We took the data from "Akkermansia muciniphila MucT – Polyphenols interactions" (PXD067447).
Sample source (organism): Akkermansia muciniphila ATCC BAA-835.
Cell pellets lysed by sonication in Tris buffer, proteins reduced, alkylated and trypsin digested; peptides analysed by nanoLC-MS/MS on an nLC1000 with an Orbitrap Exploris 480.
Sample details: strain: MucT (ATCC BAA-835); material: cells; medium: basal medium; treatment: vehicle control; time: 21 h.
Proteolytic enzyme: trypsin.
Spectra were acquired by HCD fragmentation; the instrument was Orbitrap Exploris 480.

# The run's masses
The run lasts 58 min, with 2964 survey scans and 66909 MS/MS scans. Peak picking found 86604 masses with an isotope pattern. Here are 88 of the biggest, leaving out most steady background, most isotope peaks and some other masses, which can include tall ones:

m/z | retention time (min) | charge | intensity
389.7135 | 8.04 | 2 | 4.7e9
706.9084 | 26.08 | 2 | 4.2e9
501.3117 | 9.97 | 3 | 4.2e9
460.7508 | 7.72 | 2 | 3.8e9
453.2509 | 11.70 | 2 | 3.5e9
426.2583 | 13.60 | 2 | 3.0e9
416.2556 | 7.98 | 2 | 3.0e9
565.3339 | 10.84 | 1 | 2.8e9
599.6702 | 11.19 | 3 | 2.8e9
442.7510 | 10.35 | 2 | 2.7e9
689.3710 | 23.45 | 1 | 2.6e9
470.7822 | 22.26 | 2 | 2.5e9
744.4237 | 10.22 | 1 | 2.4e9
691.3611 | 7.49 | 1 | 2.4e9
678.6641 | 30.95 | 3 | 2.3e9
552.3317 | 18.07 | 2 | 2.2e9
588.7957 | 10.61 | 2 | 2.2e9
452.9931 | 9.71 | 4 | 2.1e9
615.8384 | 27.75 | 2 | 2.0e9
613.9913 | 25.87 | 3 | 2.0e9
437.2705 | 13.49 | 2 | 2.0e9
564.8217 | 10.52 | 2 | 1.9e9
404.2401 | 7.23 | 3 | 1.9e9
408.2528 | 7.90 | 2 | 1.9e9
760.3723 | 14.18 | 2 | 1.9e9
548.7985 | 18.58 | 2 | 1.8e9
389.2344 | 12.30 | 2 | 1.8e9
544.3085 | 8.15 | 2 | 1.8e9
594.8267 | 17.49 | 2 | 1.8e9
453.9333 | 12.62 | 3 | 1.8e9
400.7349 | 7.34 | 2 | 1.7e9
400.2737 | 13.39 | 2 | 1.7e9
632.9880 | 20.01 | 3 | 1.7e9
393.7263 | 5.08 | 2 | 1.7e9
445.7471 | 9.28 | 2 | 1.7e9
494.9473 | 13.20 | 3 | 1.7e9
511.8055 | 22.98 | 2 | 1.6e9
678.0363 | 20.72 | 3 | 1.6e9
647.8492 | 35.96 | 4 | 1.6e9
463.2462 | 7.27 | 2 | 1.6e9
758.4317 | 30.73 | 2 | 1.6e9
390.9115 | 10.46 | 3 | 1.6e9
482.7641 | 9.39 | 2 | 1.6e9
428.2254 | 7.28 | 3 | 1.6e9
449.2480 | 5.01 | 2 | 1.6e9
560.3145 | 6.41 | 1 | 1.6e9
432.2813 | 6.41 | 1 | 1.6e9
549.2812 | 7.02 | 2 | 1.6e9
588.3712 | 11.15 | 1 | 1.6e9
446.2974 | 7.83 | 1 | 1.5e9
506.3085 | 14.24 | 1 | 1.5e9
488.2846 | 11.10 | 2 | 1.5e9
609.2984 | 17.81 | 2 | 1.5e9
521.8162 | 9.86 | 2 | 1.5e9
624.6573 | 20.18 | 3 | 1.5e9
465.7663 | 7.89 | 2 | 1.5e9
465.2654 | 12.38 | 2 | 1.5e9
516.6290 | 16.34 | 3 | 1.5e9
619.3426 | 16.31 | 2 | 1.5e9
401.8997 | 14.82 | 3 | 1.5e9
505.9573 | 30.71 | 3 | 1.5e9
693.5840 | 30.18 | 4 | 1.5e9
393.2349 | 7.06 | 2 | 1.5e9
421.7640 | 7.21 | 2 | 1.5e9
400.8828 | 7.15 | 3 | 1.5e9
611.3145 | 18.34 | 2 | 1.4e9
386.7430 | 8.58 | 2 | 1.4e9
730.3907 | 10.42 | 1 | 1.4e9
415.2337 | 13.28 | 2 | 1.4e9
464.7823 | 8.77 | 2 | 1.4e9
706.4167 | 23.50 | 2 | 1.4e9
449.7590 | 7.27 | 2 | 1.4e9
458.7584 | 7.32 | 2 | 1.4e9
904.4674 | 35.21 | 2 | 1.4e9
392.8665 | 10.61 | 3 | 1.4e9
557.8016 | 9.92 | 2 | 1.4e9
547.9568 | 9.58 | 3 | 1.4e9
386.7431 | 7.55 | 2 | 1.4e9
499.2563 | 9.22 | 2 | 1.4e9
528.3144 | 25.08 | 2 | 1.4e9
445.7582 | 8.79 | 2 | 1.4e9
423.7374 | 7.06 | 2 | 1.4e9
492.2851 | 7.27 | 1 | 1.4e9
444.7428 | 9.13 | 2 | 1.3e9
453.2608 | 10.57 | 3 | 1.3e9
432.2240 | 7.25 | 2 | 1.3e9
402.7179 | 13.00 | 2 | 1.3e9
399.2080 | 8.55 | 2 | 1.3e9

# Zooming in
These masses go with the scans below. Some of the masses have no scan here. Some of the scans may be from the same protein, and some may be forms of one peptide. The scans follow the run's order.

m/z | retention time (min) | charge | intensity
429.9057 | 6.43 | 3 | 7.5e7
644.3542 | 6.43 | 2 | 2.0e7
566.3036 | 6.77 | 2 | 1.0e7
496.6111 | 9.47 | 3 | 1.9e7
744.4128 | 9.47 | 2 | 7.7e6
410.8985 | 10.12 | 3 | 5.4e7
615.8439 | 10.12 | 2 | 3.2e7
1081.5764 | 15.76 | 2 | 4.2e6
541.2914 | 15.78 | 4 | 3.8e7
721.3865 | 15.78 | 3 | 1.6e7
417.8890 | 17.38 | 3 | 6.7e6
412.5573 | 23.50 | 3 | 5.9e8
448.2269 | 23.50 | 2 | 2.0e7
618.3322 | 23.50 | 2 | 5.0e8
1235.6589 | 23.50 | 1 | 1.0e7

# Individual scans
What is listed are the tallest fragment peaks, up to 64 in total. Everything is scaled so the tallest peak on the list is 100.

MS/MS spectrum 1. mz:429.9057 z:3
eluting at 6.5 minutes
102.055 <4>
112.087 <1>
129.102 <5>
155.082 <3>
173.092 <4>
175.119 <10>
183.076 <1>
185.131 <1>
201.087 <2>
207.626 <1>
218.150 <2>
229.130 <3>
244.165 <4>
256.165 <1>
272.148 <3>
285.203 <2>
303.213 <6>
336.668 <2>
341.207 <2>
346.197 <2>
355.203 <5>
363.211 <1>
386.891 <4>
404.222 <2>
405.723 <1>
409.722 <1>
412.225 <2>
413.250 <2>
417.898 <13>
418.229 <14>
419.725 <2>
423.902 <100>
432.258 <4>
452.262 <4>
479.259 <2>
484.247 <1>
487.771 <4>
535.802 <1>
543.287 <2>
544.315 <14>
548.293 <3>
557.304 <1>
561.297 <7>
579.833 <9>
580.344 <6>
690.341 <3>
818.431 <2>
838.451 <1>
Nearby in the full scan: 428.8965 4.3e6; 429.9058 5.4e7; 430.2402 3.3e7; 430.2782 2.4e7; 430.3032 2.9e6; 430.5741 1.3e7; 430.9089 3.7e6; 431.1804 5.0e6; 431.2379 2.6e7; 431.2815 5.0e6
Annotation:
175.119 y(1) +R
303.213 y(2) +K
432.258 y(3) +E
561.297 y(4) +E
690.341 y(5) +E
818.431 y(6) +K
409.722 y(6)^2
487.771 y(7)^2 +R
544.315 y(8)^2 +L
363.211 y(8)^3
579.833 y(9)^2 +A
386.891 y(9)^3
201.087 b(2) +EA
557.304 b(9)^2
285.203 y(2)-18
207.626 y(3)-18^2
543.287 y(4)-18
272.148 y(4)-18^2
336.668 y(5)-18^2
479.259 y(7)-17^2
535.802 y(8)-17^2
183.076 b(2)-18
452.262 b(4)-18
355.203 b(6)-18^2
838.451 b(7)-18
419.725 b(7)-18^2
484.247 b(8)-18^2
548.293 b(9)-18^2
102.055 a(1)
173.092 a(2)
423.902 precursor-18^3
112.087 immonium R-17
Likeliest peptide: EALRKEEEKR 0.99

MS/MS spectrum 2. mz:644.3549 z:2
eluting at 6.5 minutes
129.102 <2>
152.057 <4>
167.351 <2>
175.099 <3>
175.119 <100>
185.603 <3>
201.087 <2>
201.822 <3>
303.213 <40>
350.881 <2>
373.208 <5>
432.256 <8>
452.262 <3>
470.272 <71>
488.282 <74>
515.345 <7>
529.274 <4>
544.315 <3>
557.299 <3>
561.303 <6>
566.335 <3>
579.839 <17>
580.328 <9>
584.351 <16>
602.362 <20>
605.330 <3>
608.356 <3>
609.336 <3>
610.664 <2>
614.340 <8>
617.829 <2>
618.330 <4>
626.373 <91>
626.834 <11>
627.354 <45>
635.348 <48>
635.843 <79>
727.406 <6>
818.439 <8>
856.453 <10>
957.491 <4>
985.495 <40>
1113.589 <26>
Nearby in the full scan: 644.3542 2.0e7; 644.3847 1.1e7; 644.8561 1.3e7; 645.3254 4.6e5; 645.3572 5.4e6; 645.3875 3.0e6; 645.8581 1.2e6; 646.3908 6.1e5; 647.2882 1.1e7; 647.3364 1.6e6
Same neutral mass as scan 1, at another charge and at about the same time. Recurring here: that scan's b(9)^2, y(1), y(2), y(3), y(4), y(6), y(8)^2 and y(9)^2.
Annotation:
175.119 y(1) +R
303.213 y(2) +K
432.256 y(3) +E
561.303 y(4) +E
818.439 y(6) +KE
544.315 y(8)^2 +LR
579.839 y(9)^2 +A
201.087 b(2) +EA
470.272 b(4) +LR
727.406 b(6) +KE
856.453 b(7) +E
985.495 b(8) +E
1113.589 b(9) +K
557.299 b(9)^2
452.262 b(4)-18
635.348 precursor-18^2
635.843 precursor-17^2
Likeliest peptide: EALRKEEEKR 0.99

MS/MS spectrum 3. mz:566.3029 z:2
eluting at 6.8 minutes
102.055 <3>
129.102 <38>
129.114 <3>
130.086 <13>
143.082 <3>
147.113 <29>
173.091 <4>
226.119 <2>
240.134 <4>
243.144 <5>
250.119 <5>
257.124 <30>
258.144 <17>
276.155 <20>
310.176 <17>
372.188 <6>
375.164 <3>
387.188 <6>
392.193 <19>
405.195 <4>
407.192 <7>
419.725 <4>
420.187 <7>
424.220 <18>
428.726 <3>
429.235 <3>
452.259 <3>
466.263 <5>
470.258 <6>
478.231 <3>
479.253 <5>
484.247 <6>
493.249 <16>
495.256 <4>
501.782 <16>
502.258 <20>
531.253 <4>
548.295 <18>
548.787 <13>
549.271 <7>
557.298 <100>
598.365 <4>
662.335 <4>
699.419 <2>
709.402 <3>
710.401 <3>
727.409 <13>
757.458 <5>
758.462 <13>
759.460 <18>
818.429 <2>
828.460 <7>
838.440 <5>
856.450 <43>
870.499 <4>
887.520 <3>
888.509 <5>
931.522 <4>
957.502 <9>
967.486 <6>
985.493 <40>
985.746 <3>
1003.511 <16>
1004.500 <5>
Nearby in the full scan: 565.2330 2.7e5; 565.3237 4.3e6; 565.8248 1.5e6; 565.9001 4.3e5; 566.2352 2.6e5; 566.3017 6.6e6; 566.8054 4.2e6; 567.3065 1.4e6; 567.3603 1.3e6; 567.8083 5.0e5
Compared with scan 2, this peptide measures about 156.10 Da lighter. Recurring here: scan 2's b(6), b(7) and b(8). Moved by the same mass, divided by the ion's charge: scan 2's y(2) to 147.113 (y(1) here), y(3) to 276.155 (y(2) here), y(4) to 405.195 (y(3) here), y(6) to 662.335 (y(5) here), y(8)^2 to 466.263 (y(7)^2 here).
Annotation:
147.113 y(1) +K
276.155 y(2) +E
405.195 y(3) +E
662.335 y(5) +KE
818.429 y(6) +R
931.522 y(7) +L
466.263 y(7)^2
501.782 y(8)^2 +A
598.365 b(5)
727.409 b(6) +E
856.450 b(7) +E
428.726 b(7)^2
985.493 b(8) +E
493.249 b(8)^2
129.102 y(1)-18
130.086 y(1)-17
258.144 y(2)-18
387.188 y(3)-18
452.259 b(4)-18
709.402 b(6)-18
838.440 b(7)-18
419.725 b(7)-18^2
967.486 b(8)-18
484.247 b(8)-18^2
102.055 a(1)
173.091 a(2)
828.460 a(7)
957.502 a(8)
557.298 precursor-18^2
129.114 immonium R
Likeliest peptide: EALRKEEEK 0.99

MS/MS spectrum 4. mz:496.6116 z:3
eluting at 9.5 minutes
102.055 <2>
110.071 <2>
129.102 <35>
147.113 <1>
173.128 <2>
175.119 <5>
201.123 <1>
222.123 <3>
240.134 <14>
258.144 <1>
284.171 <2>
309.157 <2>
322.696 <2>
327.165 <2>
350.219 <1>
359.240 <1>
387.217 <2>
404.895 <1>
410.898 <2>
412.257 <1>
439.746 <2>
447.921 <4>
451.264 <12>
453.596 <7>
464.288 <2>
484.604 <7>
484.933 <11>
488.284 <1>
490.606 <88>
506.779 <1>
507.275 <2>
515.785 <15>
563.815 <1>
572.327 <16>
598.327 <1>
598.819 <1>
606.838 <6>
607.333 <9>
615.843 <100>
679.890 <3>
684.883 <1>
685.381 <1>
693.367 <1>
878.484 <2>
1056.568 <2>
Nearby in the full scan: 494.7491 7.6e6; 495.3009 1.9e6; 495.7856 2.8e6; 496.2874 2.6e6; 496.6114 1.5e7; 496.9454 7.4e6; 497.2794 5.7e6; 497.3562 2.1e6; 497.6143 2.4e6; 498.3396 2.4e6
Annotation:
175.119 y(1) +R
359.240 y(3) +AL
488.284 y(4) +E
322.696 y(5)^2 +R
387.217 y(6)^2 +E
451.264 y(7)^2 +K
515.785 y(8)^2 +E
572.327 y(9)^2 +L
615.843 y(10)^2 +S
410.898 y(10)^3
679.890 y(11)^2 +K
453.596 y(11)^3
258.144 b(2) +EK
506.779 y(8)-18^2
507.275 y(8)-17^2
563.815 y(9)-17^2
606.838 y(10)-18^2
607.333 y(10)-17^2
240.134 b(2)-18
327.165 b(3)-18
102.055 a(1)
490.606 precursor-18^3
173.128 internal SL-28
201.123 internal SL
Likeliest peptide: EKSLEKEREALR 0.99

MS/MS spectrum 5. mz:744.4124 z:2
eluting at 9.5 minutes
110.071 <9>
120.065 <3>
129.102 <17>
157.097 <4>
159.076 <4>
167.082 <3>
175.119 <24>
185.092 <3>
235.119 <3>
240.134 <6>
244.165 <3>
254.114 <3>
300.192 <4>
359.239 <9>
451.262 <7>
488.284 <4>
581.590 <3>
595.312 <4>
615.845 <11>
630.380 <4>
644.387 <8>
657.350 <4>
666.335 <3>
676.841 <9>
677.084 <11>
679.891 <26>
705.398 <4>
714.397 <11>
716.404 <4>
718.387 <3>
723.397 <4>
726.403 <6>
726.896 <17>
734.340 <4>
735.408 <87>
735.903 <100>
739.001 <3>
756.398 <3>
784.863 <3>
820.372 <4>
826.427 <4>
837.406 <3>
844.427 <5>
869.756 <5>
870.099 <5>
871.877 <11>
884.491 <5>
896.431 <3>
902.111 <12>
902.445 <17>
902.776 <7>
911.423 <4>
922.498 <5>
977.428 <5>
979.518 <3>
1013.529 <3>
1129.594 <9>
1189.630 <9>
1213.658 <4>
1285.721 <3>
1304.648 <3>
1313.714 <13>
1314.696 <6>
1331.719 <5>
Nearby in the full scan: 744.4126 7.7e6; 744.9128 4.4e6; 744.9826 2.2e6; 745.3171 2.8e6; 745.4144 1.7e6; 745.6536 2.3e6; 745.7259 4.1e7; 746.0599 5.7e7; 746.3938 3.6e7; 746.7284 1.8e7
The same neutral mass as scan 4, at another charge and at about the same time. The peaks in common include that scan's y(1), y(3), y(4), y(7)^2, y(10)^2 and y(11)^2.
Annotation:
175.119 y(1) +R
359.239 y(3) +AL
488.284 y(4) +E
644.387 y(5) +R
451.262 y(7)^2 +KE
615.845 y(10)^2 +SLE
679.891 y(11)^2 +K
844.427 b(7)
1129.594 b(9) +RE
1313.714 b(11) +AL
657.350 b(11)^2
756.398 y(6)-17
884.491 y(7)-17
1013.529 y(8)-17
1213.658 y(10)-17
240.134 b(2)-18
826.427 b(7)-18
735.408 precursor-18^2
735.903 precursor-17^2
Likeliest peptide: EKSLEKEREALR 0.99

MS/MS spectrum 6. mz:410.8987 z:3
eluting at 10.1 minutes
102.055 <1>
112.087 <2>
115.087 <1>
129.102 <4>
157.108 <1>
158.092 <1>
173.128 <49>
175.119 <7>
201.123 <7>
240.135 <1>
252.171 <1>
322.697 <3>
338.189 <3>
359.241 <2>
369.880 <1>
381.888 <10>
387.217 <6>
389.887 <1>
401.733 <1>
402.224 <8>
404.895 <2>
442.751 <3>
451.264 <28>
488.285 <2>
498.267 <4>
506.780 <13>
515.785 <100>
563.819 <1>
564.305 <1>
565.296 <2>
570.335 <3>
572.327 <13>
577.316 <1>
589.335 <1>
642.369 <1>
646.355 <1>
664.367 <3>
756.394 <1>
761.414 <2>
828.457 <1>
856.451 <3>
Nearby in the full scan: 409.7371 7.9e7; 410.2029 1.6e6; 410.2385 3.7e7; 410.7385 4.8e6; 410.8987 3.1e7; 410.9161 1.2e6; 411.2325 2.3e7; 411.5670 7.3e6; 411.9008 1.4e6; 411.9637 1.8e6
Compared with scan 5, the neutral mass is about 257.14 Da lighter. The peaks in common include scan 5's y(1), y(3), y(4) and y(7)^2.
Annotation:
175.119 y(1) +R
359.241 y(3) +AL
488.285 y(4) +E
322.697 y(5)^2 +R
387.217 y(6)^2 +E
451.264 y(7)^2 +K
515.785 y(8)^2 +E
572.327 y(9)^2 +L
381.888 y(9)^3
201.123 b(2) +SL
157.108 y(1)-18
158.092 y(1)-17
756.394 y(6)-17
442.751 y(7)-17^2
506.780 y(8)-18^2
563.819 y(9)-17^2
173.128 a(2)
404.895 precursor-18^3
102.055 immonium E
112.087 immonium R-17
Likeliest peptide: SLEKEREALR 0.99

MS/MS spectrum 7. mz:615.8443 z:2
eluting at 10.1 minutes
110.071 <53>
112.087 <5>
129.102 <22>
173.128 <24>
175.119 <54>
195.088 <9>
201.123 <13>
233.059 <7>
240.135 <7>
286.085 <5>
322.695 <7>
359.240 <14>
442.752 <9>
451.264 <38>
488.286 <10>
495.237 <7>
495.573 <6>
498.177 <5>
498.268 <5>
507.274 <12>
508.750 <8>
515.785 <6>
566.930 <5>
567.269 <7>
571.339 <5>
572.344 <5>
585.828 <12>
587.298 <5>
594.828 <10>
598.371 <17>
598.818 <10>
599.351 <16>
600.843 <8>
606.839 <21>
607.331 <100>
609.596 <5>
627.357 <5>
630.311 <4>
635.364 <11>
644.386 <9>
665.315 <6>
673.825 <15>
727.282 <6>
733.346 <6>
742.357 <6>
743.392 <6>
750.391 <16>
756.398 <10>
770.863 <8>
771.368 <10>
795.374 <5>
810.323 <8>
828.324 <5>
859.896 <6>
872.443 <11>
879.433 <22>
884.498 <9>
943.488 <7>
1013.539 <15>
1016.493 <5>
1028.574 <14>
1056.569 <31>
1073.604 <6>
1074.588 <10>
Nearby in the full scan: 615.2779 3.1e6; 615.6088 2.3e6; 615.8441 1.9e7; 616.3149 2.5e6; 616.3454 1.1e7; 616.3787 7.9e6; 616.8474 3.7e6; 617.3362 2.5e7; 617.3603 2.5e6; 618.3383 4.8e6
The same neutral mass as scan 6, at another charge and at about the same time. Recurring here: scan 6's b(2), y(1), y(3), y(4), y(5)^2, y(7)^2 and y(8)^2.
Annotation:
175.119 y(1) +R
359.240 y(3) +AL
488.286 y(4) +E
644.386 y(5) +R
322.695 y(5)^2
451.264 y(7)^2 +KE
515.785 y(8)^2 +E
201.123 b(2) +SL
587.298 b(5) +EKE
872.443 b(7) +RE
943.488 b(8) +A
1056.569 b(9) +L
627.357 y(5)-17
756.398 y(6)-17
884.498 y(7)-17
442.752 y(7)-17^2
1013.539 y(8)-17
507.274 y(8)-17^2
173.128 a(2)
1028.574 a(9)
606.839 precursor-18^2
607.331 precursor-17^2
112.087 immonium R-17
Likeliest peptide: SLEKEREALR 0.99

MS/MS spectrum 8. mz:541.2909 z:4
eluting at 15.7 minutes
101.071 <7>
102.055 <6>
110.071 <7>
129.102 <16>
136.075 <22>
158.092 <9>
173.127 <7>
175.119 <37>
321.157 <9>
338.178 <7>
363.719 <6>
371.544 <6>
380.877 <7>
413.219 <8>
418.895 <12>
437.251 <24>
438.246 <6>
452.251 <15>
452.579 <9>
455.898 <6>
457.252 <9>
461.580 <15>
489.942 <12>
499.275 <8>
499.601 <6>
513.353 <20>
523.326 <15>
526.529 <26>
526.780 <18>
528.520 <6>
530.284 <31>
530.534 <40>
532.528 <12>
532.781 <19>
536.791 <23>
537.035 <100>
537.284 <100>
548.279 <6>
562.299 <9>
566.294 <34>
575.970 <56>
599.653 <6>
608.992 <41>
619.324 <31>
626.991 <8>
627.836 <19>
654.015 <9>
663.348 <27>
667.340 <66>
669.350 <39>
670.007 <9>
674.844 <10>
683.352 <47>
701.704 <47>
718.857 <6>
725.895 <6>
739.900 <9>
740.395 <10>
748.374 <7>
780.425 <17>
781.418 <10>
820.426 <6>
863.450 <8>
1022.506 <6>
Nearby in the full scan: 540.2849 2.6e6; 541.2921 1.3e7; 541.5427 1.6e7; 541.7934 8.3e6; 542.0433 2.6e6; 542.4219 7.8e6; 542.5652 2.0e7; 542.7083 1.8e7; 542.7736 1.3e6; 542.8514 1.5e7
Annotation:
175.119 y(1) +R
338.178 y(2) +Y
437.251 y(3) +V
566.294 y(4) +E
667.340 y(5) +T
780.425 y(6) +L
718.857 y(11)^2
669.350 y(16)^3
457.252 b(4)
363.719 b(6)^2 +IR
380.877 b(9)^3 +ERE
627.836 b(10)^2 +N
418.895 b(10)^3
461.580 b(11)^3 +Q
499.275 b(12)^3 +L
863.450 b(14)^2 +TE
575.970 b(14)^3
608.992 b(15)^3 +V
663.348 b(16)^3 +Y
158.092 y(1)-17
321.157 y(2)-17
548.279 y(4)-18
562.299 b(9)-17^2
619.324 b(10)-17^2
683.352 b(11)-17^2
739.900 b(12)-17^2
536.791 precursor-18^4
537.035 precursor-17^4
101.071 immonium Q
102.055 immonium E
136.075 immonium Y
537.284 precursor-17^4 iso1
Likeliest peptide: RQTAIRERENQLTEVYR 0.99

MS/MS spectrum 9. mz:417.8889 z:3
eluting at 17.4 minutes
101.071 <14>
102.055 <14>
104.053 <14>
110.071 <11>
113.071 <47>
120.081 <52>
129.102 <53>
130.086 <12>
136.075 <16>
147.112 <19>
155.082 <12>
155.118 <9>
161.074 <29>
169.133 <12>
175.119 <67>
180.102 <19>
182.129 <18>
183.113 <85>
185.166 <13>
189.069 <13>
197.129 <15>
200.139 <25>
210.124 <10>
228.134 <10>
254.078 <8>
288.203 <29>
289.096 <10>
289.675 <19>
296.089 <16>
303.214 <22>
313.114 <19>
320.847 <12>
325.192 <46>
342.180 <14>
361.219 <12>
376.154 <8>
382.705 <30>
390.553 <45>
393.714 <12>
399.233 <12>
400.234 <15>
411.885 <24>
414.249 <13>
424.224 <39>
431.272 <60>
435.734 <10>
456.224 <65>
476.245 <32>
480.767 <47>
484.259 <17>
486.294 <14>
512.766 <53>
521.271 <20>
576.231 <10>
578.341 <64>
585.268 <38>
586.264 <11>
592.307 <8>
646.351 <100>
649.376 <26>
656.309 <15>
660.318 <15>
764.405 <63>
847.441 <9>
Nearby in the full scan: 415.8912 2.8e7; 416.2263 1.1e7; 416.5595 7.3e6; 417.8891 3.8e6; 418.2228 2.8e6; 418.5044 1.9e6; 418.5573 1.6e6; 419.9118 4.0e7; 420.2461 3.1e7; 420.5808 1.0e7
Annotation:
175.119 y(1) +R
303.214 y(2) +K
431.272 y(3) +Q
578.341 y(4) +F
289.675 y(4)^2
649.376 y(5) +A
325.192 y(5)^2
764.405 y(6) +D
382.705 y(6)^2
456.224 y(7)^2 +M(ox)
512.766 y(8)^2 +L
342.180 y(8)^3
228.134 b(2) +QV
414.249 y(3)-17
847.441 y(7)-64
424.224 y(7)-64^2
480.767 y(8)-64^2
210.124 b(2)-18
585.268 b(5)-18
656.309 b(6)-18
101.071 a(1)
200.139 a(2)
411.885 precursor-18^3
376.154 internal LM(ox)D
104.053 immonium M
120.081 immonium F
Likeliest peptide: QVLM(ox)DAFQKR 0.99

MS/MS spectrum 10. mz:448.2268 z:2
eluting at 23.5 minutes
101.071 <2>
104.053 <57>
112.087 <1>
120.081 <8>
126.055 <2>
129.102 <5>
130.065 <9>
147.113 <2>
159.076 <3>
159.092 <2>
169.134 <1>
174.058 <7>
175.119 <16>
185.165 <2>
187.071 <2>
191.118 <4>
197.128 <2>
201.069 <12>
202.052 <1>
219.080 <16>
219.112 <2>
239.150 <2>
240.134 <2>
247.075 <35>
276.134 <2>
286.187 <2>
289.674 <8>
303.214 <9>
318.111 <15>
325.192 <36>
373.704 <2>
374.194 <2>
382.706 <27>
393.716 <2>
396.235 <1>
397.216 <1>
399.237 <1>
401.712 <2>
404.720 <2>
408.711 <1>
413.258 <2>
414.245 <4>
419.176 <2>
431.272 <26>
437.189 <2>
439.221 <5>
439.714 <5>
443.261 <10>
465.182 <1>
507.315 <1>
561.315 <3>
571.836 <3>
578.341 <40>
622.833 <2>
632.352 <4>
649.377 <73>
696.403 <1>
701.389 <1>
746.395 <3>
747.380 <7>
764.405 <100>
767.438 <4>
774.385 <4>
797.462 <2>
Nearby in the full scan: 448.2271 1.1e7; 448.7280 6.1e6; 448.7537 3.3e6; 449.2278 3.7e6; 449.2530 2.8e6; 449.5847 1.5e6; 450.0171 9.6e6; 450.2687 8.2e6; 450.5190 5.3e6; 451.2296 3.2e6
Relative to scan 9, the neutral mass is about 356.21 Da lighter. Recurring here: that scan's y(2), y(3), y(4), y(4)^2, y(5), y(5)^2, y(6) and y(6)^2.
Annotation:
175.119 y(1) +R
303.214 y(2) +K
431.272 y(3) +Q
578.341 y(4) +F
289.674 y(4)^2
649.377 y(5) +A
325.192 y(5)^2
764.405 y(6) +D
382.706 y(6)^2
247.075 b(2) +MD
318.111 b(3) +A
465.182 b(4) +F
286.187 y(2)-17
414.245 y(3)-17
561.315 y(4)-17
632.352 y(5)-17
746.395 y(6)-18
747.380 y(6)-17
373.704 y(6)-18^2
374.194 y(6)-17^2
219.080 a(2)
439.221 precursor-18^2
439.714 precursor-17^2
159.076 internal DA-28
187.071 internal DA
191.118 internal AF-28
219.112 internal AF
276.134 internal FQ
101.071 immonium Q
104.053 immonium M
112.087 immonium R-17
120.081 immonium F
Likeliest peptide: MDAFQKR 0.99

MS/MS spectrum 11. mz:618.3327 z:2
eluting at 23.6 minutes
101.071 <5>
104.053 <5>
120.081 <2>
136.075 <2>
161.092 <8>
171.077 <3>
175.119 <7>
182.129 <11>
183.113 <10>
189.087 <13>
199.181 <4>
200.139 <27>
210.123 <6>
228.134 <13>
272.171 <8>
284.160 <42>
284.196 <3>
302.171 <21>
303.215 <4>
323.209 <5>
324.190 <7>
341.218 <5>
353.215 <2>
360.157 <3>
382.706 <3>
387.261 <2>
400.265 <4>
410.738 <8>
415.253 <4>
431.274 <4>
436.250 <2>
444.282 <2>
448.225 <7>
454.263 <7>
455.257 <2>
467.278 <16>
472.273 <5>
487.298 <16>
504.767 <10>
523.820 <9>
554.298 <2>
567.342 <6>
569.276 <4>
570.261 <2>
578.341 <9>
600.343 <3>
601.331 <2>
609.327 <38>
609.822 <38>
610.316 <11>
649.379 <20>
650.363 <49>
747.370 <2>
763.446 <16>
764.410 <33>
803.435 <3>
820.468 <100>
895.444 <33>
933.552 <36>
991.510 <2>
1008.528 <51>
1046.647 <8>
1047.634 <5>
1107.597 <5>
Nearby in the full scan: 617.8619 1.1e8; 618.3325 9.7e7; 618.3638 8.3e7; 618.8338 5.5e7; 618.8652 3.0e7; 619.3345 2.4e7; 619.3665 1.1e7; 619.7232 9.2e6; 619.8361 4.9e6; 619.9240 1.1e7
Compared with scan 9, the neutral mass is about 15.99 Da lighter. Shared peaks include that scan's b(2), y(1), y(2), y(3), y(4), y(5), y(6) and y(6)^2. Shifted by that mass, divided by the ion's charge: scan 9's y(7)^2 to 448.225, y(8)^2 to 504.767.
Annotation:
175.119 y(1) +R
303.215 y(2) +K
431.274 y(3) +Q
578.341 y(4) +F
649.379 y(5) +A
764.410 y(6) +D
382.706 y(6)^2
895.444 y(7) +M
448.225 y(7)^2
1008.528 y(8) +L
504.767 y(8)^2
1107.597 y(9) +V
554.298 y(9)^2
228.134 b(2) +QV
341.218 b(3) +L
747.370 y(6)-17
991.510 y(8)-17
210.123 b(2)-18
323.209 b(3)-18
324.190 b(3)-17
569.276 b(5)-18
570.261 b(5)-17
101.071 a(1)
200.139 a(2)
609.327 precursor-18^2
609.822 precursor-17^2
360.157 internal LMD
104.053 immonium M
120.081 immonium F
Likeliest peptide: QVLMDAFQKR 0.99
Likely also present: TSLLGIYSKPR, 2+, precursor 617.86. Ions: b(2) 189.087, y(2) 272.171, b(3) 302.171, y(3) 400.265, b(4) 415.253, b(5) 472.273, y(4) 487.298, y(5) 650.363, y(6) 763.446, y(7) 820.468, y(8) 933.552

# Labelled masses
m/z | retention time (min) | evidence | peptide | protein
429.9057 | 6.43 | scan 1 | EALRKEEEKR | Uncharacterized protein (B2UL22)
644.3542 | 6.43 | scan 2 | EALRKEEEKR | Uncharacterized protein (B2UL22)
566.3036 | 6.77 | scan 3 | EALRKEEEK | Uncharacterized protein (B2UL22)
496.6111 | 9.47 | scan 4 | EKSLEKEREALR | Uncharacterized protein (B2UL22)
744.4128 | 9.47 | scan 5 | EKSLEKEREALR | Uncharacterized protein (B2UL22)
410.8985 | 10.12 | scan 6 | SLEKEREALR | Uncharacterized protein (B2UL22)
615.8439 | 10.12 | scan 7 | SLEKEREALR | Uncharacterized protein (B2UL22)
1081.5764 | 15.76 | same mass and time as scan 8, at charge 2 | RQTAIRERENQLTEVYR | Uncharacterized protein (B2UL22)
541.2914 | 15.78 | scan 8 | RQTAIRERENQLTEVYR | Uncharacterized protein (B2UL22)
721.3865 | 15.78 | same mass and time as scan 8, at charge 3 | RQTAIRERENQLTEVYR | Uncharacterized protein (B2UL22)
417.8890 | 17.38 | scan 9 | QVLM(ox)DAFQKR | Uncharacterized protein (B2UL22)
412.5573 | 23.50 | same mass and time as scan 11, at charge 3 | QVLMDAFQKR | Uncharacterized protein (B2UL22)
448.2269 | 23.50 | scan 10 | MDAFQKR | Uncharacterized protein (B2UL22)
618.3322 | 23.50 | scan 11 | QVLMDAFQKR | Uncharacterized protein (B2UL22)
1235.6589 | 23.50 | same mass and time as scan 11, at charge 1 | QVLMDAFQKR | Uncharacterized protein (B2UL22)

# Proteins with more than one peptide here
- Scans 1, 2, 3, 4, 5, 6, 7, 8, 9, 10 and 11: 7 peptides of Uncharacterized protein (Amuc_1473, B2UL22). These scans cover residues 220-237 and 249-274 of its 408 residues.